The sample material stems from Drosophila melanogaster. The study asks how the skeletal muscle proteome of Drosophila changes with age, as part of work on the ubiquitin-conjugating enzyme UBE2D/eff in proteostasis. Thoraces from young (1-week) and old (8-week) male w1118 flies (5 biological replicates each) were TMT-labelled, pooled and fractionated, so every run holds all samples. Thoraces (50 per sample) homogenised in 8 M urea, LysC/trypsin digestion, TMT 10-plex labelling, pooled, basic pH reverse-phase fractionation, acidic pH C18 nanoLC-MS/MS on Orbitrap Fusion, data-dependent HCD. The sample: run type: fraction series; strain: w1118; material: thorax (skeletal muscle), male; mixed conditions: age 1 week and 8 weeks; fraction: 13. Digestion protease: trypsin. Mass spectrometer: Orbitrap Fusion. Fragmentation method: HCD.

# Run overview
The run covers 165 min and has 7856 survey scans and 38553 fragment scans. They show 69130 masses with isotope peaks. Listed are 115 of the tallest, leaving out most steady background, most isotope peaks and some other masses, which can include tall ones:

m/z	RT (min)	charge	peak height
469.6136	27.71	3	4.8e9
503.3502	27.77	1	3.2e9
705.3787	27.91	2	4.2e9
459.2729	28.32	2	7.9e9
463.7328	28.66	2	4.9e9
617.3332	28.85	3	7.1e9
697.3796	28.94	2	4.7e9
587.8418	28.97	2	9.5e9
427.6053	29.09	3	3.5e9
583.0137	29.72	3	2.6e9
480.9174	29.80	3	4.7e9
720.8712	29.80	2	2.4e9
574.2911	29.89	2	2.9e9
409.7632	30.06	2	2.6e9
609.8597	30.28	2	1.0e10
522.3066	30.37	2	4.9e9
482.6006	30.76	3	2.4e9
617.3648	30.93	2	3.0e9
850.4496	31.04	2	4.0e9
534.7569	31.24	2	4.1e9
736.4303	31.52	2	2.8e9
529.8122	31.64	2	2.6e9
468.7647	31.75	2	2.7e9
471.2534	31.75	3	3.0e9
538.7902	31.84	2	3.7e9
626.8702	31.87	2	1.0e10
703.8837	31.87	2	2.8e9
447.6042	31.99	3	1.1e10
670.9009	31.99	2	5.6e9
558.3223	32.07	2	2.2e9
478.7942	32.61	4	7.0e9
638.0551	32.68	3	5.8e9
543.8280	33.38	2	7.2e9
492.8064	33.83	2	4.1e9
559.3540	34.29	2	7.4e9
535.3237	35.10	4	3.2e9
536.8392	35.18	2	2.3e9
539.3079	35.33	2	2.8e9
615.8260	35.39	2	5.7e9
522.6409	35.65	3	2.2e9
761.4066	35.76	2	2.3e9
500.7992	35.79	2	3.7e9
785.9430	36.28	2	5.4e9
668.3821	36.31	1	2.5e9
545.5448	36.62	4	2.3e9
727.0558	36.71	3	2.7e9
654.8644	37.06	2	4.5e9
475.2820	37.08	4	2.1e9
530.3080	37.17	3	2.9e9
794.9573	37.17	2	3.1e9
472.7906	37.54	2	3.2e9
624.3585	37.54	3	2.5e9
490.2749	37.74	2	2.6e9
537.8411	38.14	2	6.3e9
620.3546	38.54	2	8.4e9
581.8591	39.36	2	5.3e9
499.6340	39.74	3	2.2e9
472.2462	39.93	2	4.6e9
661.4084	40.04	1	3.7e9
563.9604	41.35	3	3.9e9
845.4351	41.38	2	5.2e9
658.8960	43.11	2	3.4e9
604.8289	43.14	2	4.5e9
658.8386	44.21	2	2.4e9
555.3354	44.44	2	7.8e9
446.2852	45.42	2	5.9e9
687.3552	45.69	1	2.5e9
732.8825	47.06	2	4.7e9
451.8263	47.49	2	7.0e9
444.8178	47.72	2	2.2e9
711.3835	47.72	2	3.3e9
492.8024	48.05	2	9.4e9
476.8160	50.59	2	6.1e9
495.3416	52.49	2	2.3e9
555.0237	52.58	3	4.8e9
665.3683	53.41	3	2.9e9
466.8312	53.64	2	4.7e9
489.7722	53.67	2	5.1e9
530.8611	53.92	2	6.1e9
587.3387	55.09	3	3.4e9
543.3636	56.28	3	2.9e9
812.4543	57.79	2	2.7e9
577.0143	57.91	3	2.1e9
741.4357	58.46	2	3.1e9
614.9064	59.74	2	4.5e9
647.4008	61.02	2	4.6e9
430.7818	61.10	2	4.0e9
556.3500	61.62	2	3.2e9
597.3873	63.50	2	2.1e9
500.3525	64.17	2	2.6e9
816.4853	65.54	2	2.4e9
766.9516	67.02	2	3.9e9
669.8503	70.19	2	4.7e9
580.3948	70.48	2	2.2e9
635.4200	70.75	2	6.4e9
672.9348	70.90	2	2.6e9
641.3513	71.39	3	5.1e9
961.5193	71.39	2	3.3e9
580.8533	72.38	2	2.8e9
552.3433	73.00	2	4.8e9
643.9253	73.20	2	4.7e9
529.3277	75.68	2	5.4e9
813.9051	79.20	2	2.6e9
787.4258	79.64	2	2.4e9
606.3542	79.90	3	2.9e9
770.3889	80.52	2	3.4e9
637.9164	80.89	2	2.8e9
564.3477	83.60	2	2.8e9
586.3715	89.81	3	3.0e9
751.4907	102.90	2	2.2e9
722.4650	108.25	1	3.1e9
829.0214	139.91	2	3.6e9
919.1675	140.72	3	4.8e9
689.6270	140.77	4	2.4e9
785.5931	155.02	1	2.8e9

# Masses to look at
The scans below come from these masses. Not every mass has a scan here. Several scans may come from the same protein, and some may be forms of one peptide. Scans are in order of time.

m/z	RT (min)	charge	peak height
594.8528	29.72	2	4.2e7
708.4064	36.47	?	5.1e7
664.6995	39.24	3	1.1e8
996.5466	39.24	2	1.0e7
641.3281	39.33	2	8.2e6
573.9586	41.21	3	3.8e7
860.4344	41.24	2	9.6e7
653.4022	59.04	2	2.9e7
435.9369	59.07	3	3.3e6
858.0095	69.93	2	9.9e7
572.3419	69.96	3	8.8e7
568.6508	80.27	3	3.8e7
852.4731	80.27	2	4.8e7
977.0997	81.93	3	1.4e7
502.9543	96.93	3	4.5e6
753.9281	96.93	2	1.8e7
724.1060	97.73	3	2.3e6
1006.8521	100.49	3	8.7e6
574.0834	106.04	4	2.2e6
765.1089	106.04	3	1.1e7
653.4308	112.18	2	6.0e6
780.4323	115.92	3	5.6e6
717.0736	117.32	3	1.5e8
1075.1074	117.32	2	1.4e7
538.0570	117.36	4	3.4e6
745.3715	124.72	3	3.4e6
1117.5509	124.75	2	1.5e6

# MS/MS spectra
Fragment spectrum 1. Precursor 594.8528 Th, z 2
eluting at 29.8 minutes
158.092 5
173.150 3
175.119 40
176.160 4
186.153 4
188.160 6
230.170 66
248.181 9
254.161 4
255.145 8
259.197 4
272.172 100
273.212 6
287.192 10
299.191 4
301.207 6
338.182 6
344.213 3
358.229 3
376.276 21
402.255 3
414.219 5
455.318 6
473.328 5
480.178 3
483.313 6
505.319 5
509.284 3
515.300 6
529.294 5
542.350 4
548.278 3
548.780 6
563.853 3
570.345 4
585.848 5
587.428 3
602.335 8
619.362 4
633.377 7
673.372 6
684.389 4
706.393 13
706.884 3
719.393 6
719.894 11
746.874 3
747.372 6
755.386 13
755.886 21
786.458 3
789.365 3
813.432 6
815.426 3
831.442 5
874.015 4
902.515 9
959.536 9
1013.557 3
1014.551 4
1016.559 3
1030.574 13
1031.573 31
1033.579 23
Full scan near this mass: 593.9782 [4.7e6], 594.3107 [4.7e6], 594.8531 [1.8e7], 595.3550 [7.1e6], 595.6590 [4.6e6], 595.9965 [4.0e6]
Fragment annotation:
- intact tag, 230.170
- a1, 259.197
- b1, 287.192
- y1, 376.276
- a3, 455.318
- b3, 483.313
- y2, 505.319
- a4, 542.350
- b4, 570.345
- prec-H2O(2+), 585.848
- y3-NH3, 602.335
- y3, 619.362
- b5, 684.389
- y4, 706.393
- b6, 813.432
- y6, 902.515
Top hit: [TMT6plex]-GPVSNEK[TMT6plex]
Estimated confidence: near certain, 99%
Could also be: none in contention

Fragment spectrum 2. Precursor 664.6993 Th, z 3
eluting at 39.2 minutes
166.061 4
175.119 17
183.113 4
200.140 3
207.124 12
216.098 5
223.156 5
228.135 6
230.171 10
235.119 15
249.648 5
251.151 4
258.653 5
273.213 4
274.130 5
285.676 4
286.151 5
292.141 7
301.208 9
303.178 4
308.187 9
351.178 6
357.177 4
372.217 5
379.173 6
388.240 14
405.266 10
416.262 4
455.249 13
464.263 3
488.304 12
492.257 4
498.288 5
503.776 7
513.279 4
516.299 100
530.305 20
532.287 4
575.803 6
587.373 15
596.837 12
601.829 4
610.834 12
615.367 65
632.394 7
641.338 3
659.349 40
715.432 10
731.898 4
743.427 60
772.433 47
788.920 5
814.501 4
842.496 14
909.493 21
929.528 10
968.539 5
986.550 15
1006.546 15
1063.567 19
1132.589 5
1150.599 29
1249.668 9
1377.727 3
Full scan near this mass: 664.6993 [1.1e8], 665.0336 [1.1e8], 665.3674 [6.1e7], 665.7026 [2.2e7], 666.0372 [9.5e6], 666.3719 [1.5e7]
Fragment annotation:
- y1, 175.119
- int QV-CO, 200.140
- int PH-CO, 207.124
- int SQ, 216.098
- int HI-CO, 223.156
- int QV, 228.135
- intact tag, 230.171
- int PH, 235.119
- int HI, 251.151
- a1, 273.213
- y2-NH3, 286.151
- int GPH, 292.141
- b1, 301.208
- y2, 303.178
- int IEN, 357.177
- int SGPH, 379.173
- b2, 388.240
- y3, 416.262
- y7(2+), 455.249
- a3, 488.304
- b3-H2O, 498.288
- y8(2+), 503.776
- y4-NH3, 513.279
- b3, 516.299
- y4, 530.305
- y9(2+), 532.287
- y10(2+), 575.803
- a4, 587.373
- b10-H2O(2+), 601.829
- b10(2+), 610.834
- b4, 615.367
- y5-H2O, 641.338
- y5, 659.349
- a5, 715.432
- b12(2+), 731.898
- b5, 743.427
- y6, 772.433
- b13(2+), 788.920
- a6, 814.501
- b6, 842.496
- y7, 909.493
- b7, 929.528
- b8-H2O, 968.539
- b8, 986.550
- y8, 1006.546
- y9, 1063.567
- y10-H2O, 1132.589
- y10, 1150.599
- y11, 1249.668
- y12, 1377.727
Top hit: [TMT6plex]-ASQVQVSGPHIENLQR
Estimated confidence: near certain, 99%
Could also be: none in contention

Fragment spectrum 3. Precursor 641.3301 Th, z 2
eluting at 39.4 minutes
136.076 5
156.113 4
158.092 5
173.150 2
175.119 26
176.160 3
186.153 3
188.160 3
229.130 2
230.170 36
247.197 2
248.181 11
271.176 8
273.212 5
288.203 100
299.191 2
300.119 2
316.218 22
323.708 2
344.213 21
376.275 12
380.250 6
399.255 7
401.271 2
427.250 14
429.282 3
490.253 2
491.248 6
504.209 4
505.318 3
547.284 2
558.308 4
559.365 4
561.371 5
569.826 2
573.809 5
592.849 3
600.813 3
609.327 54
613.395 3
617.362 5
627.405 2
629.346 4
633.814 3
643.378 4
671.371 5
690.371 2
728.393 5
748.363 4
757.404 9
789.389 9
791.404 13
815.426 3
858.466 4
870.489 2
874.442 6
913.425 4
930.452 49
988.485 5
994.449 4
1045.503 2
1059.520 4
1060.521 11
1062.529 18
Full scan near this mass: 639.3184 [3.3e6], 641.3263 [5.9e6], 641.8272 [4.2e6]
Fragment annotation:
- y1-NH3, 158.092
- y1, 175.119
- intact tag, 230.170
- y2-NH3, 271.176
- y2, 288.203
- a1, 316.218
- b1, 344.213
- b2-CH4SO, 427.250
- b2, 491.248
- int PFGSD, 504.209
- y5, 547.284
- prec-CH4SO(2+), 609.327
- b4-CH4SO, 671.371
- b5-CH4SO, 728.393
- y7, 791.404
- b6-CH4SO, 815.426
- y8-CH4SO, 874.442
- b7-CH4SO, 930.452
- b7, 994.449
Top hit: [TMT6plex]-NM[Oxidation]PFGSDLR
Estimated confidence: near certain, 99%
Could also be: none in contention

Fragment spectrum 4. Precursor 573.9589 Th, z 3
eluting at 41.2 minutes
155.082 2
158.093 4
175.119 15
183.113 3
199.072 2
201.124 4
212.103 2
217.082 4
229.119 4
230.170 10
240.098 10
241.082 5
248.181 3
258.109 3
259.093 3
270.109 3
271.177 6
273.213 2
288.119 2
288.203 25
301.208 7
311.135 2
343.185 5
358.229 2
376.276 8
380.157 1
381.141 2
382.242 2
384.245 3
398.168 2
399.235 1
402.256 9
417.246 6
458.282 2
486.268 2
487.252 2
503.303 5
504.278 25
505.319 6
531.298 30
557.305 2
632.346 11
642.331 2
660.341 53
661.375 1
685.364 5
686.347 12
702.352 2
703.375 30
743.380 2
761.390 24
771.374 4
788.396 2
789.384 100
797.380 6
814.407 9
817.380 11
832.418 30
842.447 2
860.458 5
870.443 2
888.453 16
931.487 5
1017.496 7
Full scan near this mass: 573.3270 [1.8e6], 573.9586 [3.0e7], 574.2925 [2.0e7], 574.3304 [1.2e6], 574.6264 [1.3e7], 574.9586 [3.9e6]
Fragment annotation:
- y1-NH3, 158.093
- y1, 175.119
- int SE-H2O, 199.072
- int EV-CO, 201.124
- int SE, 217.082
- int EV, 229.119
- intact tag, 230.170
- int EQ-H2O, 240.098
- int EE-H2O, 241.082
- int EQ, 258.109
- int EE, 259.093
- int ASE-H2O, 270.109
- y2-NH3, 271.177
- a1, 273.213
- int ASE, 288.119
- y2, 288.203
- b1, 301.208
- y6-H2O(2+), 343.185
- b2-H2O, 384.245
- y3-H2O, 399.235
- b2, 402.256
- y3, 417.246
- y4-H2O, 486.268
- y4-NH3, 487.252
- a3, 503.303
- y4, 504.278
- b3, 531.298
- y5-H2O, 557.305
- a4, 632.346
- b4-H2O, 642.331
- b4, 660.341
- y6-H2O, 685.364
- y6-NH3, 686.347
- y6, 703.375
- a5, 761.390
- b5-H2O, 771.374
- b5, 789.384
- y7-H2O, 814.407
- y7, 832.418
- a6, 860.458
- b6-H2O, 870.443
- b6, 888.453
- y8, 931.487
- b7, 1017.496
Top hit: [TMT6plex]-ATEEEVEQASELR
Estimated confidence: near certain, 99%
Could also be: none in contention

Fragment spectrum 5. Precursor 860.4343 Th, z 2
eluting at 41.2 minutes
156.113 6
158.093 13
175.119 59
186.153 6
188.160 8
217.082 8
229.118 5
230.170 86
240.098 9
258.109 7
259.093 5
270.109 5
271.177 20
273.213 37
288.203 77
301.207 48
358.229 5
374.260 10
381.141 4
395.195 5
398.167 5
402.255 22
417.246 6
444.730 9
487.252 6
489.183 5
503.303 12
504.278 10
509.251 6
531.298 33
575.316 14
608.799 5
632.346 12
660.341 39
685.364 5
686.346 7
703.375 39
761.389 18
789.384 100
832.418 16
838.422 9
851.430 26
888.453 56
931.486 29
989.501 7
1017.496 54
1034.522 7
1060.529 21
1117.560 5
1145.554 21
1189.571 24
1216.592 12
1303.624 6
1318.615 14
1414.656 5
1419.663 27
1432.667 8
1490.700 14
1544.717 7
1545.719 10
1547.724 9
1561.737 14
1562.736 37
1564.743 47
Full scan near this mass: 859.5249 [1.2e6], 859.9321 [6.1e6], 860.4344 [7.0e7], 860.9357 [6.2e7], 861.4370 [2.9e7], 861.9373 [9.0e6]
The same neutral mass as scan 4, at another charge and at about the same time. The peaks in common include that scan's b7, y1, y2, y3, y4, y6, y7 and y8.
Fragment annotation:
- y1-NH3, 158.093
- y1, 175.119
- int SE, 217.082
- int EV, 229.118
- intact tag, 230.170
- int EQ-H2O, 240.098
- int EQ, 258.109
- int EE, 259.093
- y2-NH3, 271.177
- a1, 273.213
- y2, 288.203
- b1, 301.207
- a2, 374.260
- b2, 402.255
- y3, 417.246
- y4-NH3, 487.252
- int TEEE, 489.183
- a3, 503.303
- y4, 504.278
- b3, 531.298
- y5, 575.316
- a4, 632.346
- b4, 660.341
- y6-H2O, 685.364
- y6-NH3, 686.346
- y6, 703.375
- a5, 761.389
- b5, 789.384
- y7, 832.418
- prec-H2O(2+), 851.430
- b6, 888.453
- y8, 931.486
- a7, 989.501
- b7, 1017.496
- y9, 1060.529
- a8, 1117.560
- b8, 1145.554
- y10, 1189.571
- b9, 1216.592
- b10, 1303.624
- y11, 1318.615
- b11-H2O, 1414.656
- y12, 1419.663
- b11, 1432.667
Top hit: [TMT6plex]-ATEEEVEQASELR
Estimated confidence: near certain, 99%
Could also be: none in contention

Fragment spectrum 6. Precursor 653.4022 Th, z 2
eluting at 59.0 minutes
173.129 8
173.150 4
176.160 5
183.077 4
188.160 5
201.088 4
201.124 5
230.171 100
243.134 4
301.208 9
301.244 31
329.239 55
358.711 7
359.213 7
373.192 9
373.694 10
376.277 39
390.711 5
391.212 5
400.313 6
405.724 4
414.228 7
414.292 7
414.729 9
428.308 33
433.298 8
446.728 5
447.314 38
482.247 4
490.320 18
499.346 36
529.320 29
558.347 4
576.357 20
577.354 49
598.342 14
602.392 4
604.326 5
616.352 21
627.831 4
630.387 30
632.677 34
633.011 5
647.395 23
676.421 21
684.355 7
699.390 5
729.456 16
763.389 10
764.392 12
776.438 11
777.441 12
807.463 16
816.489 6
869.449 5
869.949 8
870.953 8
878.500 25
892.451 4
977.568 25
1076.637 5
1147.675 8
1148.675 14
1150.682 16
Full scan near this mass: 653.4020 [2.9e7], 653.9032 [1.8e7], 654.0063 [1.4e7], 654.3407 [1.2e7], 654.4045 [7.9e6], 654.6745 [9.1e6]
Fragment annotation:
- intact tag, 230.171
- a1, 301.244
- b1, 329.239
- y1, 376.277
- a2, 400.313
- b2, 428.308
- y2, 433.298
- y3, 490.320
- b3, 499.346
- y4, 577.354
- a4, 602.392
- b4, 630.387
- y5, 676.421
- b5, 729.456
- y6, 807.463
- b6, 816.489
- y7, 878.500
- y8, 977.568
Top hit: [TMT6plex]-VVAMVSGGK[TMT6plex]
Estimated confidence: near certain, 99%
Could also be: none in contention

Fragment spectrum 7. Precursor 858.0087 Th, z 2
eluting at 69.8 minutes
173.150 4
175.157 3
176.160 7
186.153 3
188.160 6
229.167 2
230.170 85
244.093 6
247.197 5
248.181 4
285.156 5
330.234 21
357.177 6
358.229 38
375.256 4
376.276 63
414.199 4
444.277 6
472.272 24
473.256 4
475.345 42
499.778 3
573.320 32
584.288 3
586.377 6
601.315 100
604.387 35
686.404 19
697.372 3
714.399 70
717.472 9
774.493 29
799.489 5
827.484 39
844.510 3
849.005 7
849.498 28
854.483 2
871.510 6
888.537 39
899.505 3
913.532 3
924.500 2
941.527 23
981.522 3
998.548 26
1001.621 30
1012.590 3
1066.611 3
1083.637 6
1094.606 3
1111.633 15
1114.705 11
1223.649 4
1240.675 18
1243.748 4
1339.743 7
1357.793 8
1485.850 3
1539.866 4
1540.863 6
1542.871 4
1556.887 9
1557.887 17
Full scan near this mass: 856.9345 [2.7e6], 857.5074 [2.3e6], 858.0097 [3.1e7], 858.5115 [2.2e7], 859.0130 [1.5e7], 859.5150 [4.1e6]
Fragment annotation:
- intact tag, 230.170
- int NE, 244.093
- int ING, 285.156
- a1, 330.234
- int NEI, 357.177
- b1, 358.229
- y1, 376.276
- int NGIE, 414.199
- a2, 444.277
- b2, 472.272
- y2, 475.345
- a3, 573.320
- b3-NH3, 584.288
- y3-H2O, 586.377
- b3, 601.315
- y3, 604.387
- a4, 686.404
- b4-NH3, 697.372
- b4, 714.399
- y4, 717.472
- y5, 774.493
- a5, 799.489
- b5, 827.484
- prec-H2O(2+), 849.005
- prec-NH3(2+), 849.498
- y6-NH3, 871.510
- y6, 888.537
- a6, 913.532
- b6-NH3, 924.500
- b6, 941.527
- b7-NH3, 981.522
- b7, 998.548
- y7, 1001.621
- a8, 1083.637
- b8-NH3, 1094.606
- b8, 1111.633
- y8, 1114.705
- b9-NH3, 1223.649
- b9, 1240.675
- y9, 1243.748
- b10, 1339.743
- y10, 1357.793
Top hit: [TMT6plex]-QNEIINGIEVK[TMT6plex]
Estimated confidence: near certain, 99%
Could also be: none in contention

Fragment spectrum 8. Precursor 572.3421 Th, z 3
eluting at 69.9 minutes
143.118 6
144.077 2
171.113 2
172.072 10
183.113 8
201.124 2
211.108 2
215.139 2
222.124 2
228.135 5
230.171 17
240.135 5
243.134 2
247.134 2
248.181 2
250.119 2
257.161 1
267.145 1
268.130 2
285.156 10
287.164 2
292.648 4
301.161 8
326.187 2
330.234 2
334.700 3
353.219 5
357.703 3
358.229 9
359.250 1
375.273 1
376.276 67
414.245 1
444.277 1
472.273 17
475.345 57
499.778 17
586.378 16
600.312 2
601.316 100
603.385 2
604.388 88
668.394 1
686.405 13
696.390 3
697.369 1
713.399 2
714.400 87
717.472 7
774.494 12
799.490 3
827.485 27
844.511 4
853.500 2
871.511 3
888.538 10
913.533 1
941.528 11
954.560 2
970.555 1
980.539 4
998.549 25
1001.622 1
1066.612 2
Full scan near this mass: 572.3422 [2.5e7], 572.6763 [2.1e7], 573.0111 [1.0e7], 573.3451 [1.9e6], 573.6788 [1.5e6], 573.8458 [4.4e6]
The same neutral mass as scan 7, in a different charge state and at about the same time. Recurring here: that scan's b7, y1, y2, y3, y4, y5, y6 and y7.
Fragment annotation:
- int GI-CO, 143.118
- int NG-CO, 144.077
- int GI, 171.113
- int NG, 172.072
- int EI-CO, 215.139
- int IN, 228.135
- intact tag, 230.171
- int EI, 243.134
- int ING, 285.156
- a1, 330.234
- b1, 358.229
- y1-NH3, 359.250
- y1, 376.276
- a2, 444.277
- b2, 472.273
- y2, 475.345
- y3-H2O, 586.378
- b3, 601.316
- y3, 604.388
- a4, 686.405
- b4-H2O, 696.390
- b4-NH3, 697.369
- b4, 714.400
- y4, 717.472
- y5, 774.494
- a5, 799.490
- b5, 827.485
- y6-NH3, 871.511
- y6, 888.538
- a6, 913.533
- b6, 941.528
- a7, 970.555
- b7-H2O, 980.539
- b7, 998.549
- y7, 1001.622
Top hit: [TMT6plex]-QNEIINGIEVK[TMT6plex]
Estimated confidence: near certain, 99%
Could also be: none in contention

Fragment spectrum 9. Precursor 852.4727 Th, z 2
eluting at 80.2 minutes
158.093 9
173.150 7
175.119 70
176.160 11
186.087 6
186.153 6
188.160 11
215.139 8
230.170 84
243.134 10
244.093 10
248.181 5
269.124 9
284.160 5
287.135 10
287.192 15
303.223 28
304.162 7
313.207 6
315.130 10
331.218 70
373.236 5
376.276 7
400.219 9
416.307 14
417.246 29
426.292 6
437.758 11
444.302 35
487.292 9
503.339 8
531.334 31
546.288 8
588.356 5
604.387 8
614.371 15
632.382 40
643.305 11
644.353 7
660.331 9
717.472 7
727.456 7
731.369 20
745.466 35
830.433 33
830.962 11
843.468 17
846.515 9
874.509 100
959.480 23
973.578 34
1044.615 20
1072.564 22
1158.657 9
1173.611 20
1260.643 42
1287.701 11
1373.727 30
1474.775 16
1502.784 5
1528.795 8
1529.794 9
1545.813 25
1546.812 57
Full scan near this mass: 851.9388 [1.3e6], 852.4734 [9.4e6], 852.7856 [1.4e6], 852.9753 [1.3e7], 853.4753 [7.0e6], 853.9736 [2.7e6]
Fragment annotation:
- y1-NH3, 158.093
- y1, 175.119
- int AN, 186.087
- int TL, 215.139
- intact tag, 230.170
- int LE, 243.134
- int NE, 244.093
- y2-NH3, 287.135
- a1, 303.223
- y2, 304.162
- int ANE, 315.130
- b1, 331.218
- y3-NH3, 400.219
- a2, 416.307
- y3, 417.246
- b2-H2O, 426.292
- b2, 444.302
- a3, 503.339
- b3, 531.334
- y4, 546.288
- a4, 604.387
- b4-H2O, 614.371
- b4, 632.382
- y5-NH3, 643.305
- y5, 660.331
- a5, 717.472
- b5-H2O, 727.456
- y6, 731.369
- b5, 745.466
- y7, 830.433
- prec-H2O(2+), 843.468
- a6, 846.515
- b6, 874.509
- y8, 959.480
- b7, 973.578
- b8, 1044.615
- y9, 1072.564
- b9, 1158.657
- y10, 1173.611
- y11, 1260.643
- b10, 1287.701
- y12, 1373.727
Top hit: [TMT6plex]-TLSTLEVANELER
Estimated confidence: near certain, 99%
Could also be: none in contention

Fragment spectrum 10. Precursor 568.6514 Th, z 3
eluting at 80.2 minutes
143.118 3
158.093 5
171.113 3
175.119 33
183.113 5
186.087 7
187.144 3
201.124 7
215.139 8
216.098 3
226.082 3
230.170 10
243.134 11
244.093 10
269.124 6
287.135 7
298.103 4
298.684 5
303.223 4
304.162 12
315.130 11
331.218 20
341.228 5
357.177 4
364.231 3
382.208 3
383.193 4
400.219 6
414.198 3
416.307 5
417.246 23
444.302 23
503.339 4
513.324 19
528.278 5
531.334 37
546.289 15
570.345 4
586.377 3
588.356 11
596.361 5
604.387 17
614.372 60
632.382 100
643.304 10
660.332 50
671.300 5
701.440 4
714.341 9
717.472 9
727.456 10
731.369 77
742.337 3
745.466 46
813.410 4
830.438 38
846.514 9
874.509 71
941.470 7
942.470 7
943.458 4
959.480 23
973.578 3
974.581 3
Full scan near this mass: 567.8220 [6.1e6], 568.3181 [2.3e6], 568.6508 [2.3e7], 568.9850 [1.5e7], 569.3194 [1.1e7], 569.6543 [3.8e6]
The same neutral mass as scan 9, at another charge and at about the same time. The peaks in common include scan 9's y1, y2, y3, y4, y5, y6, y7 and y8.
Fragment annotation:
- int VA-CO, 143.118
- y1-NH3, 158.093
- int VA, 171.113
- y1, 175.119
- int LS-H2O, 183.113
- int AN, 186.087
- int TL-CO, 187.144
- int LS, 201.124
- int TL, 215.139
- int NE-CO, 216.098
- int NE-H2O, 226.082
- intact tag, 230.170
- int LE, 243.134
- int NE, 244.093
- y2-NH3, 287.135
- a1, 303.223
- y2, 304.162
- int ANE, 315.130
- b1, 331.218
- int NEL, 357.177
- y3-NH3, 400.219
- int EVAN, 414.198
- a2, 416.307
- y3, 417.246
- b2, 444.302
- a3, 503.339
- b3-H2O, 513.324
- y4-H2O, 528.278
- b3, 531.334
- y4, 546.289
- a4, 604.387
- b4-H2O, 614.372
- b4, 632.382
- y5-NH3, 643.304
- y5, 660.332
- y6-NH3, 714.341
- a5, 717.472
- b5-H2O, 727.456
- y6, 731.369
- b5, 745.466
- y7-NH3, 813.410
- y7, 830.438
- a6, 846.514
- b6, 874.509
- y8-H2O, 941.470
- y8-H2O iso1, 942.470
- y8, 959.480
- b7, 973.578
- b7 iso1, 974.581
Top hit: [TMT6plex]-TLSTLEVANELER
Estimated confidence: near certain, 99%
Could also be: none in contention

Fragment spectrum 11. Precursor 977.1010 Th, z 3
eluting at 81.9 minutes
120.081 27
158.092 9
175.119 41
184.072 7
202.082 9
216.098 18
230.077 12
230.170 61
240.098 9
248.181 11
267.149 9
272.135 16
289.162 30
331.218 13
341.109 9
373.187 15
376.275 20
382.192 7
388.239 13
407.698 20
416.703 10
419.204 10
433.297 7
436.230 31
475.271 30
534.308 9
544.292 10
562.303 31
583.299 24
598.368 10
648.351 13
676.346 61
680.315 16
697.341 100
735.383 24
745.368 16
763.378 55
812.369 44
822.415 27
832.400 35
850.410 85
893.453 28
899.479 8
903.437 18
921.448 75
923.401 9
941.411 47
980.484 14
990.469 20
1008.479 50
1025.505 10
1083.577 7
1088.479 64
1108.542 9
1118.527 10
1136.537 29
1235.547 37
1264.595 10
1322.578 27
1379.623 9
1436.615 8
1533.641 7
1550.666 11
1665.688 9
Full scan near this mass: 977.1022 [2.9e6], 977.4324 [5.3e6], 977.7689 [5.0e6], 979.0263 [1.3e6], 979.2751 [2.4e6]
Fragment annotation:
- imm. F, 120.081
- y1-NH3, 158.092
- y1, 175.119
- int SN-H2O, 184.072
- int SN, 202.082
- int SQ, 216.098
- int DN, 230.077
- intact tag, 230.170
- y2-NH3, 272.135
- y2, 289.162
- b1, 331.218
- b2, 388.239
- y3-NH3, 419.204
- y3, 436.230
- b3, 475.271
- a4, 534.308
- b4-H2O, 544.292
- b4, 562.303
- y4, 583.299
- a5, 648.351
- b5, 676.346
- y5-NH3, 680.315
- y5, 697.341
- a6, 735.383
- b6-H2O, 745.368
- b6, 763.378
- y6, 812.369
- a7, 822.415
- b7-H2O, 832.400
- b7, 850.410
- a8, 893.453
- b8-H2O, 903.437
- b8, 921.448
- y7-H2O, 923.401
- y7, 941.411
- a9, 980.484
- b9-H2O, 990.469
- b9, 1008.479
- y8, 1088.479
- a10, 1108.542
- b10-H2O, 1118.527
- b10, 1136.537
- y9, 1235.547
- b11, 1264.595
- y10, 1322.578
- b12, 1379.623
- y11, 1436.615
- y12-NH3, 1533.641
- y12, 1550.666
- y13, 1665.688
Top hit: [TMT6plex]-TGSSNSSASQQDNNSFFEDNFFNR
Estimated confidence: near certain, 99%
Could also be: none in contention

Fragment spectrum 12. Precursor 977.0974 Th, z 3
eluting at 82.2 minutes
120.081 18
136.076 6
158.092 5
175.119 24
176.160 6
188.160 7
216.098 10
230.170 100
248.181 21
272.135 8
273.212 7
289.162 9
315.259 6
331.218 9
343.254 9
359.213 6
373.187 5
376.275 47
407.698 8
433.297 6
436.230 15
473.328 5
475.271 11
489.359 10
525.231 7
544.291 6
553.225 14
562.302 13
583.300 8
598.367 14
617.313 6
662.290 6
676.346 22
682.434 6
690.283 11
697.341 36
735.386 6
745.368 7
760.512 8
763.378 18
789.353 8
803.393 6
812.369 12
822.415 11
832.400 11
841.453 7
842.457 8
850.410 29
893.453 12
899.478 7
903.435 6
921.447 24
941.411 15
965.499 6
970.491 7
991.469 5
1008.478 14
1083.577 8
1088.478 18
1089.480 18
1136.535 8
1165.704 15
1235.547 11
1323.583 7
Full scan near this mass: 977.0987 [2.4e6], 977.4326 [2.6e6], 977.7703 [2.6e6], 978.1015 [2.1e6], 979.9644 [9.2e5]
Same precursor as scan 11 and at about the same time. Recurring here: that scan's y2, y3, y4, y5, y6, y7, y8 and y9.
Fragment annotation:
- imm. F, 120.081
- y1-NH3, 158.092
- y1, 175.119
- int SQ, 216.098
- intact tag, 230.170
- y2-NH3, 272.135
- y2, 289.162
- b1, 331.218
- y3, 436.230
- b3, 475.271
- b4-H2O, 544.291
- b4, 562.302
- y4, 583.300
- b5, 676.346
- y5, 697.341
- a6, 735.386
- b6-H2O, 745.368
- b6, 763.378
- y6, 812.369
- a7, 822.415
- b7-H2O, 832.400
- b7, 850.410
- a8, 893.453
- b8-H2O, 903.435
- b8, 921.447
- y7, 941.411
- b9, 1008.478
- y8, 1088.478
- y8 iso1, 1089.480
- b10, 1136.535
- y9, 1235.547
Top hit: [TMT6plex]-TGSSNSSASQQDNNSFFEDNFFNR
Estimated confidence: near certain, 99%
Could also be: none in contention

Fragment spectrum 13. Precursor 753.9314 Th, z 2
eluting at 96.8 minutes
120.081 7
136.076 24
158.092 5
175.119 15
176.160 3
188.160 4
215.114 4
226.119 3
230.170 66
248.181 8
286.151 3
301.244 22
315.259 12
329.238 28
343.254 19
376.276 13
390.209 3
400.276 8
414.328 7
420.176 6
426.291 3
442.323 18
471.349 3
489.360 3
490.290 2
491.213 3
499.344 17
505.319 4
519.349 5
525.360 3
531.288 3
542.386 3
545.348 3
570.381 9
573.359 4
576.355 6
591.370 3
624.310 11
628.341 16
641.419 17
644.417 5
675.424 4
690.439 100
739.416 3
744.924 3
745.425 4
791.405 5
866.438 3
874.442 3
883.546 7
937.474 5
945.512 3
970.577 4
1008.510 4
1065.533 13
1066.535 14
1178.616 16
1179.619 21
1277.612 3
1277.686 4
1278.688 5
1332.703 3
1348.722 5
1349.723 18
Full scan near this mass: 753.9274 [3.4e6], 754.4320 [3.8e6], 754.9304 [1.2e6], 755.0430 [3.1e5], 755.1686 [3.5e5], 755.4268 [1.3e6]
Fragment annotation:
- imm. F, 120.081
- y1-NH3, 158.092
- y1, 175.119
- y2-NH3, 215.114
- intact tag, 230.170
- y3-NH3, 286.151
- a1, 301.244
- b1, 329.238
- y4, 390.209
- a2, 414.328
- b2, 442.323
- a3, 471.349
- b3, 499.344
- a4, 542.386
- b4, 570.381
- y6, 624.310
- b5, 641.419
- prec-H2O(2+), 744.924
- prec-H2O(2+) iso1, 745.425
- y8, 866.438
- b7, 883.546
- y9, 937.474
- b8, 970.577
- y10, 1008.510
- y11, 1065.533
- y11 iso1, 1066.535
- y12, 1178.616
- y12 iso1, 1179.619
Top hit: [TMT6plex]-VLGAALESFSAGR
Estimated confidence: near certain, 99%
Could also be: none in contention

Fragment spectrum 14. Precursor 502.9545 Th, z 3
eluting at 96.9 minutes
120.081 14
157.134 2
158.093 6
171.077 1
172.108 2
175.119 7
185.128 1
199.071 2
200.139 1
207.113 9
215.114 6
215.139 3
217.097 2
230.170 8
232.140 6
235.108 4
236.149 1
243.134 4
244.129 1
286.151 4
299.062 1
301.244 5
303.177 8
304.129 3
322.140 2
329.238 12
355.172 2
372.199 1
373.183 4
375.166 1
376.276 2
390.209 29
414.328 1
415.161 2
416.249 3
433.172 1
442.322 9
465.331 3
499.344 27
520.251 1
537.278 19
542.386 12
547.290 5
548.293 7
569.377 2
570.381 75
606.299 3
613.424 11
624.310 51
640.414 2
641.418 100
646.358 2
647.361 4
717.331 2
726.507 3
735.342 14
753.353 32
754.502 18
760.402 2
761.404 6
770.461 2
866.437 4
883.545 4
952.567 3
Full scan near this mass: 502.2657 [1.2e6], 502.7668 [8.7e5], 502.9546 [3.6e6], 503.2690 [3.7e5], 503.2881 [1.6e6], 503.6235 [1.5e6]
Same neutral mass as scan 13, in a different charge state and at about the same time. The peaks in common include scan 13's b3, b4, b5, b7, y1, y4, y6 and y8.
Fragment annotation:
- imm. F, 120.081
- int AL-CO, 157.134
- y1-NH3, 158.093
- y1, 175.119
- int AL, 185.128
- int SF-CO, 207.113
- y2-NH3, 215.114
- int LE-CO, 215.139
- int SF-H2O, 217.097
- intact tag, 230.170
- y2, 232.140
- int SF, 235.108
- int LE, 243.134
- y3-NH3, 286.151
- a1, 301.244
- y3, 303.177
- int SFS-H2O, 304.129
- int SFS, 322.140
- b1, 329.238
- y4-H2O, 372.199
- y4-NH3, 373.183
- y4, 390.209
- a2, 414.328
- b2, 442.322
- b3, 499.344
- y5-NH3, 520.251
- y5, 537.278
- a4, 542.386
- b4, 570.381
- y6-H2O, 606.299
- a5, 613.424
- y6, 624.310
- b5, 641.418
- a6, 726.507
- y7-H2O, 735.342
- y7, 753.353
- b6, 754.502
- y8, 866.437
- b7, 883.545
- b8-H2O, 952.567
Top hit: [TMT6plex]-VLGAALESFSAGR
Estimated confidence: near certain, 99%
Could also be: none in contention

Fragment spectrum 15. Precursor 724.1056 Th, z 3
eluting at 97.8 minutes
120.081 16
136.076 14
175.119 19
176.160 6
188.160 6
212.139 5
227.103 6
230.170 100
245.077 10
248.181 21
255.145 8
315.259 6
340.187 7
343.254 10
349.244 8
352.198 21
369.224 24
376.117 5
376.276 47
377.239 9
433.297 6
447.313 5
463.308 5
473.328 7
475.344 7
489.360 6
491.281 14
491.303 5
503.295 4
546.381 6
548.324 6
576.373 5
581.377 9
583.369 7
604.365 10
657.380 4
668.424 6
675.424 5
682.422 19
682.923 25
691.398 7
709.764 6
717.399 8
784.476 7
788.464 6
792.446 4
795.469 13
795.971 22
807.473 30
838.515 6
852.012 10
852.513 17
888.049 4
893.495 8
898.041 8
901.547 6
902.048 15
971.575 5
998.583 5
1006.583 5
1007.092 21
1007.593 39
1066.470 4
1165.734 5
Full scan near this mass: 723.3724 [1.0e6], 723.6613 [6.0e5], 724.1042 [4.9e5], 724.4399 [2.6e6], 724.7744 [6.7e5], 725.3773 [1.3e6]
Fragment annotation:
- imm. F, 120.081
- y1, 175.119
- intact tag, 230.170
- y2-NH3, 255.145
- int PEL, 340.187
- a1, 349.244
- y3-NH3, 352.198
- y3, 369.224
- b1, 377.239
- b2, 491.281
- a3, 576.373
- y5, 581.377
- b3, 604.365
- b8(2+), 682.422
- b8(2+) iso1, 682.923
- b4, 691.398
- b5, 792.446
- b10(2+), 795.469
- b10(2+) iso1, 795.971
- y7, 807.473
- b11(2+), 852.012
- b11(2+) iso1, 852.513
- b6, 893.495
- b12(2+), 901.547
- b7, 1006.583
Top hit: [TMT6plex]-FNLSTTIK[TMT6plex]PELVPPR
Estimated confidence: near certain, 99%
Could also be: none in contention

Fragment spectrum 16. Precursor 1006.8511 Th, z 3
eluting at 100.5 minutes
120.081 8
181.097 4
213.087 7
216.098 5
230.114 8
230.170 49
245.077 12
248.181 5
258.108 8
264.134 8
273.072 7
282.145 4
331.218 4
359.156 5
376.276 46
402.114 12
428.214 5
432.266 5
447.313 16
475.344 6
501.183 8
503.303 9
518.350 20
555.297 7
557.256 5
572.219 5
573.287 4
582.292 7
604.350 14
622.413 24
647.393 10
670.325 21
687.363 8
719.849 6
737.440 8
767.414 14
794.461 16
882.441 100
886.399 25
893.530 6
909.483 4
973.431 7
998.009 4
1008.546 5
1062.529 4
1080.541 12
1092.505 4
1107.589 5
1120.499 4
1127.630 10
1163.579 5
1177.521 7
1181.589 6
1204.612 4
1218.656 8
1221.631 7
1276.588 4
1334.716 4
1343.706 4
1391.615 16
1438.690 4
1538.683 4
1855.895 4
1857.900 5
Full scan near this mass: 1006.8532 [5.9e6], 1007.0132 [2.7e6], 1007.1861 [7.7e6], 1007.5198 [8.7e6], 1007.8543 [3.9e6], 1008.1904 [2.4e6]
Fragment annotation:
- imm. F, 120.081
- int DP, 213.087
- int NT, 216.098
- int TQ, 230.114
- intact tag, 230.170
- int QE, 258.108
- b1, 331.218
- int TQE, 359.156
- y1, 376.276
- int PTTQ, 428.214
- b2, 432.266
- y2, 447.313
- b3, 503.303
- y3, 518.350
- int PTTQE, 557.256
- b4, 604.350
- y4, 647.393
- b5, 767.414
- y5, 794.461
- b6, 882.441
- y6, 909.483
- b8-H2O, 1062.529
- b8, 1080.541
- y8, 1107.589
- b9-H2O, 1163.579
- b9, 1181.589
- y9-NH3, 1204.612
- y9, 1221.631
- y10, 1334.716
- b11, 1438.690
Top hit: [TMT6plex]-TTATYDPTTQEFVINTPDFEAAK[TMT6plex]
Estimated confidence: near certain, 99%
Could also be: none in contention

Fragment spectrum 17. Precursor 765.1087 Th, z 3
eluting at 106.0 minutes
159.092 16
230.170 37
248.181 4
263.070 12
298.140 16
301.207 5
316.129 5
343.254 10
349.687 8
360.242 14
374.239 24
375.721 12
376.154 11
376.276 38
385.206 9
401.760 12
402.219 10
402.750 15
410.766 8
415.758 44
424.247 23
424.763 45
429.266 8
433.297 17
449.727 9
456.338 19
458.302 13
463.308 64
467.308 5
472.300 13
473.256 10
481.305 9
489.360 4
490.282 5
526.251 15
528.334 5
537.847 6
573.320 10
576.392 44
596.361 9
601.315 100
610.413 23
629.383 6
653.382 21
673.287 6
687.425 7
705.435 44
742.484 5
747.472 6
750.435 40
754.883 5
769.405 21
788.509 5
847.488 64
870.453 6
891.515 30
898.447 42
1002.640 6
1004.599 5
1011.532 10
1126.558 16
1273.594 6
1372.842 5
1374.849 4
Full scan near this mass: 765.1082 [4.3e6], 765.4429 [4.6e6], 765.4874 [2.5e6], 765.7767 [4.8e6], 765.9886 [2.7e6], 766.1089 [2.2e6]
Fragment annotation:
- imm. W, 159.092
- intact tag, 230.170
- b1, 343.254
- b5(2+), 374.239
- y5(2+), 375.721
- y1, 376.276
- b6-H2O(2+), 415.758
- y6(2+), 424.247
- b6(2+), 424.763
- y2, 433.297
- b2, 456.338
- b7-H2O(2+), 472.300
- b7(2+), 481.305
- b8(2+), 537.847
- y3, 596.361
- y9-H2O(2+), 601.315
- b4, 610.413
- y4, 653.382
- b5, 747.472
- y5, 750.435
- y6, 847.488
Top hit: [TMT6plex]-LLPGHTIIAWDPPGYGK[TMT6plex]
Estimated confidence: near certain, 99%
Could also be: none in contention

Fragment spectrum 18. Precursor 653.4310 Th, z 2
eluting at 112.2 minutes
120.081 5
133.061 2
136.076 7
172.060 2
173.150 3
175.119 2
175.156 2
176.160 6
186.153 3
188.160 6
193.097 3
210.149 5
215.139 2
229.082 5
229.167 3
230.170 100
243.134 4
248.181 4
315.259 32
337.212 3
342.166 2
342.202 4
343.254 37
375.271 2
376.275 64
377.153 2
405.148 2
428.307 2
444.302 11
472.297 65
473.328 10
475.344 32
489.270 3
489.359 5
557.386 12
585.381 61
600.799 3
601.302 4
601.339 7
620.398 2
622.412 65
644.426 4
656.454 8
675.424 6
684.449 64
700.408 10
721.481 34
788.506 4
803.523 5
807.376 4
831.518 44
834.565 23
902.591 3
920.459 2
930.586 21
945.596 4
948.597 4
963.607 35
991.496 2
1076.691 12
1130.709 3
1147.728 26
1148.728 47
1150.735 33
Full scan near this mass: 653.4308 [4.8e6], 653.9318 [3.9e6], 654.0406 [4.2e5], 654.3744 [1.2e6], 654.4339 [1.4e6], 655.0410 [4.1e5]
Fragment annotation:
- imm. F, 120.081
- int EL-CO, 215.139
- intact tag, 230.170
- int EL, 243.134
- a1, 315.259
- int ELV, 342.202
- b1, 343.254
- y1, 376.275
- a2, 444.302
- b2, 472.297
- y2, 475.344
- int ELVF, 489.270
- a3, 557.386
- b3, 585.381
- y3, 622.412
- prec-H2O(2+), 644.426
- a4, 656.454
- b4, 684.449
- y4, 721.481
- a5, 803.523
- b5, 831.518
- y5, 834.565
- a6, 902.591
- b6, 930.586
- y6-H2O, 945.596
- y6, 963.607
Top hit: [TMT6plex]-IELVFVK[TMT6plex]
Estimated confidence: near certain, 99%
Could also be: none in contention

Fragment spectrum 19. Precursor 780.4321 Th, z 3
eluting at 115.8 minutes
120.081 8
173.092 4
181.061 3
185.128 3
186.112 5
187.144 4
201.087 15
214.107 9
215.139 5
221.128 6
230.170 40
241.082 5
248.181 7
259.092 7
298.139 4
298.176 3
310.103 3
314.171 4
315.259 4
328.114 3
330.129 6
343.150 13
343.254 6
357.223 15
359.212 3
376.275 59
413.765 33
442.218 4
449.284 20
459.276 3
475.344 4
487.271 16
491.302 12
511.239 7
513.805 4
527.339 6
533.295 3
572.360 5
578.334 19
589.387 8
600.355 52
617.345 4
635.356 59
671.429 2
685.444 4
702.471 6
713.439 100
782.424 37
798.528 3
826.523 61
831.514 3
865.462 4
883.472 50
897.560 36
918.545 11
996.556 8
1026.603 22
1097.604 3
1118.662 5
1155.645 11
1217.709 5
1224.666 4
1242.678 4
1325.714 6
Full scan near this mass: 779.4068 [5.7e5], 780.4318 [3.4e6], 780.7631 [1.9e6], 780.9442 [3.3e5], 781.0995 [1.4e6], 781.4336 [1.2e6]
Fragment annotation:
- imm. F, 120.081
- int AE-CO, 173.092
- int AI, 185.128
- int TI-CO, 187.144
- int AE, 201.087
- int TI, 215.139
- intact tag, 230.170
- int EE-H2O, 241.082
- int EE, 259.092
- int LAE, 314.171
- int AEE, 330.129
- b1, 359.212
- y1, 376.275
- a3, 459.276
- b3, 487.271
- y2, 491.302
- a4, 572.360
- y3, 578.334
- b4, 600.355
- y4-H2O, 617.345
- y4, 635.356
- a5, 685.444
- b5, 713.439
- y5, 782.424
- a6, 798.528
- b6, 826.523
- y6-H2O, 865.462
- y6, 883.472
- b7, 897.560
- y7, 996.556
- b8, 1026.603
- y8, 1097.604
- b9, 1155.645
- b10-H2O, 1224.666
- b10, 1242.678
- b11-H2O, 1325.714
Top hit: [TMT6plex]-EGAILLAEESTITFGSDK[TMT6plex]
Estimated confidence: near certain, 99%
Could also be: none in contention

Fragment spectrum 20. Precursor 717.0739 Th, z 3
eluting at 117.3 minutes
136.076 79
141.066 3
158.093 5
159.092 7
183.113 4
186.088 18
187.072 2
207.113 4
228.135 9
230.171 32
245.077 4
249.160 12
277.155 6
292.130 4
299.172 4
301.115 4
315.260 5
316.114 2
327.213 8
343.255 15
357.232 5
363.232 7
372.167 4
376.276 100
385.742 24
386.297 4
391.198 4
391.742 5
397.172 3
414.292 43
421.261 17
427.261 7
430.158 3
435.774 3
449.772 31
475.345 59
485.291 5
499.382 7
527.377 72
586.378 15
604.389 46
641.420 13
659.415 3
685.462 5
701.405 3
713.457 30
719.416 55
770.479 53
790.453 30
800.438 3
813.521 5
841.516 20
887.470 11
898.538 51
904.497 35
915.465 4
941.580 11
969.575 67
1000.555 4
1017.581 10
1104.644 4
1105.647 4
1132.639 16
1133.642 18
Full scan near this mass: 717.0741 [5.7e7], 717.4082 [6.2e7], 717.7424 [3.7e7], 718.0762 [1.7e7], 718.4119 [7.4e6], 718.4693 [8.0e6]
Fragment annotation:
- imm. Y, 136.076
- int NA-CO, 158.093
- imm. W, 159.092
- int NA, 186.088
- int AD, 187.072
- int LN, 228.135
- intact tag, 230.171
- int DE, 245.077
- int YL-CO, 249.160
- int YL, 277.155
- int GAY, 292.130
- int LNA, 299.172
- int NAD, 301.115
- a1, 315.260
- int ADE, 316.114
- b1, 343.255
- int WGAG, 372.167
- y1, 376.276
- a2, 386.297
- int YLN, 391.198
- b2, 414.292
- int NADE, 430.158
- y2, 475.345
- a3, 499.382
- b3, 527.377
- y3-H2O, 586.378
- y3, 604.389
- a4, 685.462
- y4-H2O, 701.405
- b4, 713.457
- y4, 719.416
- b5, 770.479
- y5, 790.453
- a6, 813.521
- b6, 841.516
- y6-NH3, 887.470
- b7, 898.538
- y6, 904.497
- a8, 941.580
- b8, 969.575
- y7-NH3, 1000.555
- y7, 1017.581
- a9, 1104.644
- a9 iso1, 1105.647
- b9, 1132.639
- b9 iso1, 1133.642
Top hit: [TMT6plex]-LAIWGAGAYLNADEVK[TMT6plex]
Estimated confidence: near certain, 99%
Could also be: none in contention

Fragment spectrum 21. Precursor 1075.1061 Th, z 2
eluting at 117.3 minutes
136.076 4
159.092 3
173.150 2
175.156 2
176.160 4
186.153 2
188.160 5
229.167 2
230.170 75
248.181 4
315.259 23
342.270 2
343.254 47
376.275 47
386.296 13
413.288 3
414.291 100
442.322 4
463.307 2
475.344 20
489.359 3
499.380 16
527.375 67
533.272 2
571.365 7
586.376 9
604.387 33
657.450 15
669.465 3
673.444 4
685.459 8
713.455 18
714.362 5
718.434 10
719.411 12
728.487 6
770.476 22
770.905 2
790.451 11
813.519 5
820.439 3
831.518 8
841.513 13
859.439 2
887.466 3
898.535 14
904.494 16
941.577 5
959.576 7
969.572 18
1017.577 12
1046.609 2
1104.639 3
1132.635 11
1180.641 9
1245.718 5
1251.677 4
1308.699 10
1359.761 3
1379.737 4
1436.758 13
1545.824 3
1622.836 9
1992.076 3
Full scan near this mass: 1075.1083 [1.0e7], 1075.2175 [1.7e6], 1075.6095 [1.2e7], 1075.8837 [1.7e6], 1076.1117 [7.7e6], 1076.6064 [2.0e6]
The same neutral mass as scan 20, at another charge and at about the same time. Recurring here: that scan's b9, y1, y2, y3, y4, y5, y6 and y7.
Fragment annotation:
- imm. Y, 136.076
- imm. W, 159.092
- intact tag, 230.170
- a1, 315.259
- b1, 343.254
- y1, 376.275
- a2, 386.296
- b2, 414.291
- y2, 475.344
- a3, 499.380
- b3, 527.375
- y3-H2O, 586.376
- y3, 604.387
- a4, 685.459
- b4, 713.455
- y4, 719.411
- b5, 770.476
- y5, 790.451
- a6, 813.519
- b6, 841.513
- y6-NH3, 887.466
- b7, 898.535
- y6, 904.494
- a8, 941.577
- b8, 969.572
- y7, 1017.577
- a9, 1104.639
- b9, 1132.635
- y8, 1180.641
- b10, 1245.718
- y9, 1251.677
- y10, 1308.699
- b11, 1359.761
- y11, 1379.737
- y12, 1436.758
- b13, 1545.824
- y13, 1622.836
Top hit: [TMT6plex]-LAIWGAGAYLNADEVK[TMT6plex]
Estimated confidence: near certain, 99%
Could also be: none in contention

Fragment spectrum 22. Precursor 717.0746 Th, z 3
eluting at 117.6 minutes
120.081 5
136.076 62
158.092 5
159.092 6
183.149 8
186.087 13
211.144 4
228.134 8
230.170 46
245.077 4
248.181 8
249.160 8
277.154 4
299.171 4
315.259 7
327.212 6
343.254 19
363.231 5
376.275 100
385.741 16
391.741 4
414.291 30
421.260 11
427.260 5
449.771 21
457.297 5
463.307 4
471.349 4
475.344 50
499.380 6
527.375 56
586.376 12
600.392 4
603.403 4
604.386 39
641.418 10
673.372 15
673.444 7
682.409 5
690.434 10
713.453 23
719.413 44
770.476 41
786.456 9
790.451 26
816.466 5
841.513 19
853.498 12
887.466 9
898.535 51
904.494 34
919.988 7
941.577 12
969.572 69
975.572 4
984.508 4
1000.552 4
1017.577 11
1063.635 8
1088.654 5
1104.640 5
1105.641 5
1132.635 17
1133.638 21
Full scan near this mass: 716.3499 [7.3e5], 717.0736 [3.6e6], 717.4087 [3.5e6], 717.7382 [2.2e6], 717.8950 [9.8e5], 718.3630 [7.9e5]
The same precursor as scan 20 and at about the same time. The peaks in common include that scan's b9, y1, y2, y3, y4, y5, y6 and y7.
Fragment annotation:
- imm. Y, 136.076
- int NA-CO, 158.092
- imm. W, 159.092
- int NA, 186.087
- int LN, 228.134
- intact tag, 230.170
- int DE, 245.077
- int YL-CO, 249.160
- int YL, 277.154
- int LNA, 299.171
- a1, 315.259
- b1, 343.254
- y1, 376.275
- b2, 414.291
- y2, 475.344
- a3, 499.380
- b3, 527.375
- y3-H2O, 586.376
- y3, 604.386
- b4, 713.453
- y4, 719.413
- b5, 770.476
- y5, 790.451
- b6, 841.513
- y6-NH3, 887.466
- b7, 898.535
- y6, 904.494
- a8, 941.577
- b8, 969.572
- y7-NH3, 1000.552
- y7, 1017.577
- a9, 1104.640
- a9 iso1, 1105.641
- b9, 1132.635
- b9 iso1, 1133.638
Top hit: [TMT6plex]-LAIWGAGAYLNADEVK[TMT6plex]
Estimated confidence: near certain, 99%
Could also be: none in contention

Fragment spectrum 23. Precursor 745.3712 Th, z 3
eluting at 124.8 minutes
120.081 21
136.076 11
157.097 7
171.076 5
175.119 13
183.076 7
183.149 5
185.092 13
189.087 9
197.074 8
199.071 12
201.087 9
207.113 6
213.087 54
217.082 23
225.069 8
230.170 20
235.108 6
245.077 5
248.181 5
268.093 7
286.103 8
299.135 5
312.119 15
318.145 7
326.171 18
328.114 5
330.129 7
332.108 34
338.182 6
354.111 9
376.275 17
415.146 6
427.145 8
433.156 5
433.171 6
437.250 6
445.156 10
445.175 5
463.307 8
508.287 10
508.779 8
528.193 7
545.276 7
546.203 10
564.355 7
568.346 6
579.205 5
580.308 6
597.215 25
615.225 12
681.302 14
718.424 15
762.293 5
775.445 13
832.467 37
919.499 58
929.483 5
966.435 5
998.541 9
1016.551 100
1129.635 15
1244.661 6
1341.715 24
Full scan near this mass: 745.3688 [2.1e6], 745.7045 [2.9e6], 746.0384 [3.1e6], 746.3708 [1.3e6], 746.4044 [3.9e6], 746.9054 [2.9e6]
Fragment annotation:
- imm. F, 120.081
- imm. Y, 136.076
- int PS-CO, 157.097
- int TS-H2O, 171.076
- y1, 175.119
- b2-H2O, 183.076
- int PS, 185.092
- int TS, 189.087
- int SE-H2O, 199.071
- b2, 201.087
- int SF-CO, 207.113
- int PD, 213.087
- int SE, 217.082
- int SF, 235.108
- int ED, 245.077
- int PSGG, 299.135
- b3-H2O, 312.119
- int IPD, 326.171
- b3, 330.129
- int SED, 332.108
- y2, 338.182
- b4-H2O, 427.145
- int SEDT, 433.156
- y3, 437.250
- b4, 445.156
- y4, 508.287
- y10(2+), 508.779
- b5-H2O, 528.193
- b5, 546.203
- b6-H2O, 615.225
- y6, 718.424
- b7-H2O, 762.293
- y7, 775.445
- y8, 832.467
- y9, 919.499
- y10-H2O, 998.541
- y10, 1016.551
- y11, 1129.635
- y12, 1244.661
- y13, 1341.715
Top hit: [Acetyl]-ASEDTSFIPDLPSGGPLAVYR
Estimated confidence: near certain, 99%
Could also be: none in contention

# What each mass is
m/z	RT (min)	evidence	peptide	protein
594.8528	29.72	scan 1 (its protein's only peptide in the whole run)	[TMT6plex]-GPVSNEK[TMT6plex]	Pyridoxal kinase (Q6NP32) (rests on one peptide)
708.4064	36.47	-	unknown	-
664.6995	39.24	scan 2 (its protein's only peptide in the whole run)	[TMT6plex]-ASQVQVSGPHIENLQR	P5cr (rests on one peptide)
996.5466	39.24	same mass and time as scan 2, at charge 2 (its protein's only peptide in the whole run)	[TMT6plex]-ASQVQVSGPHIENLQR	P5cr (rests on one peptide)
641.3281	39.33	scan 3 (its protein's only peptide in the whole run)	[TMT6plex]-NM[Oxidation]PFGSDLR	Pxd (rests on one peptide)
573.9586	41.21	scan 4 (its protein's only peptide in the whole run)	[TMT6plex]-ATEEEVEQASELR	HIP-R (rests on one peptide)
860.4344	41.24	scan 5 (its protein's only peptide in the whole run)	[TMT6plex]-ATEEEVEQASELR	HIP-R (rests on one peptide)
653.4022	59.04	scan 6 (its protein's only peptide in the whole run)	[TMT6plex]-VVAMVSGGK[TMT6plex]	Dph6 (rests on one peptide)
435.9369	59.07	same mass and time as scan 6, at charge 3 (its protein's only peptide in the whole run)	[TMT6plex]-VVAMVSGGK[TMT6plex]	Dph6 (rests on one peptide)
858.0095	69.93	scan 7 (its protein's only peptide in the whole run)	[TMT6plex]-QNEIINGIEVK[TMT6plex]	Sfxn2 (rests on one peptide)
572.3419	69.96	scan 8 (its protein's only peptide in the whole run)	[TMT6plex]-QNEIINGIEVK[TMT6plex]	Sfxn2 (rests on one peptide)
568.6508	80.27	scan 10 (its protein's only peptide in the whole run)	[TMT6plex]-TLSTLEVANELER	Adgf-D (rests on one peptide)
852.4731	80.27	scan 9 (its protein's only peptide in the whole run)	[TMT6plex]-TLSTLEVANELER	Adgf-D (rests on one peptide)
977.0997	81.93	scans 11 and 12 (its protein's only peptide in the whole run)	[TMT6plex]-TGSSNSSASQQDNNSFFEDNFFNR	Syx7 (rests on one peptide)
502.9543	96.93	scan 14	[TMT6plex]-VLGAALESFSAGR	Acyl-coenzyme A oxidase (Q95TH0)
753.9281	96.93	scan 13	[TMT6plex]-VLGAALESFSAGR	Acyl-coenzyme A oxidase (Q95TH0)
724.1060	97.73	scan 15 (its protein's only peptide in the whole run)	[TMT6plex]-FNLSTTIK[TMT6plex]PELVPPR	FI07760p (B5RJ80) (rests on one peptide)
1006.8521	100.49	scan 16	[TMT6plex]-TTATYDPTTQEFVINTPDFEAAK[TMT6plex]	Acyl-coenzyme A oxidase (Q95TH0)
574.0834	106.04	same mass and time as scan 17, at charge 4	[TMT6plex]-LLPGHTIIAWDPPGYGK[TMT6plex]	SD22712p (Q8MRU8)
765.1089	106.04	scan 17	[TMT6plex]-LLPGHTIIAWDPPGYGK[TMT6plex]	SD22712p (Q8MRU8)
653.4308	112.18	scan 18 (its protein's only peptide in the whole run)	[TMT6plex]-IELVFVK[TMT6plex]	IP11715p (Q4V666) (rests on one peptide)
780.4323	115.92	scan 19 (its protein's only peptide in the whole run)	[TMT6plex]-EGAILLAEESTITFGSDK[TMT6plex]	Amnionless (rests on one peptide)
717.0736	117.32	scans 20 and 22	[TMT6plex]-LAIWGAGAYLNADEVK[TMT6plex]	SD22712p (Q8MRU8)
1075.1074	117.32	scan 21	[TMT6plex]-LAIWGAGAYLNADEVK[TMT6plex]	SD22712p (Q8MRU8)
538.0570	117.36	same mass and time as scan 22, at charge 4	[TMT6plex]-LAIWGAGAYLNADEVK[TMT6plex]	SD22712p (Q8MRU8)
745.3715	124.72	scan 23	[Acetyl]-ASEDTSFIPDLPSGGPLAVYR	Acyl-coenzyme A oxidase (Q95TH0)
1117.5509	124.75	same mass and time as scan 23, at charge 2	[Acetyl]-ASEDTSFIPDLPSGGPLAVYR	Acyl-coenzyme A oxidase (Q95TH0)

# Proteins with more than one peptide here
- Scans 13, 14, 16 and 23: 3 peptides of Acyl-coenzyme A oxidase (CG17544, Q95TH0). These scans cover residues 2-22, 172-194 and 296-308 of its 693 residues.
- Scans 17, 20, 21 and 22: 2 peptides of SD22712p (CG5377, Q8MRU8). These scans cover residues 69-85 and 143-158 of its 278 residues.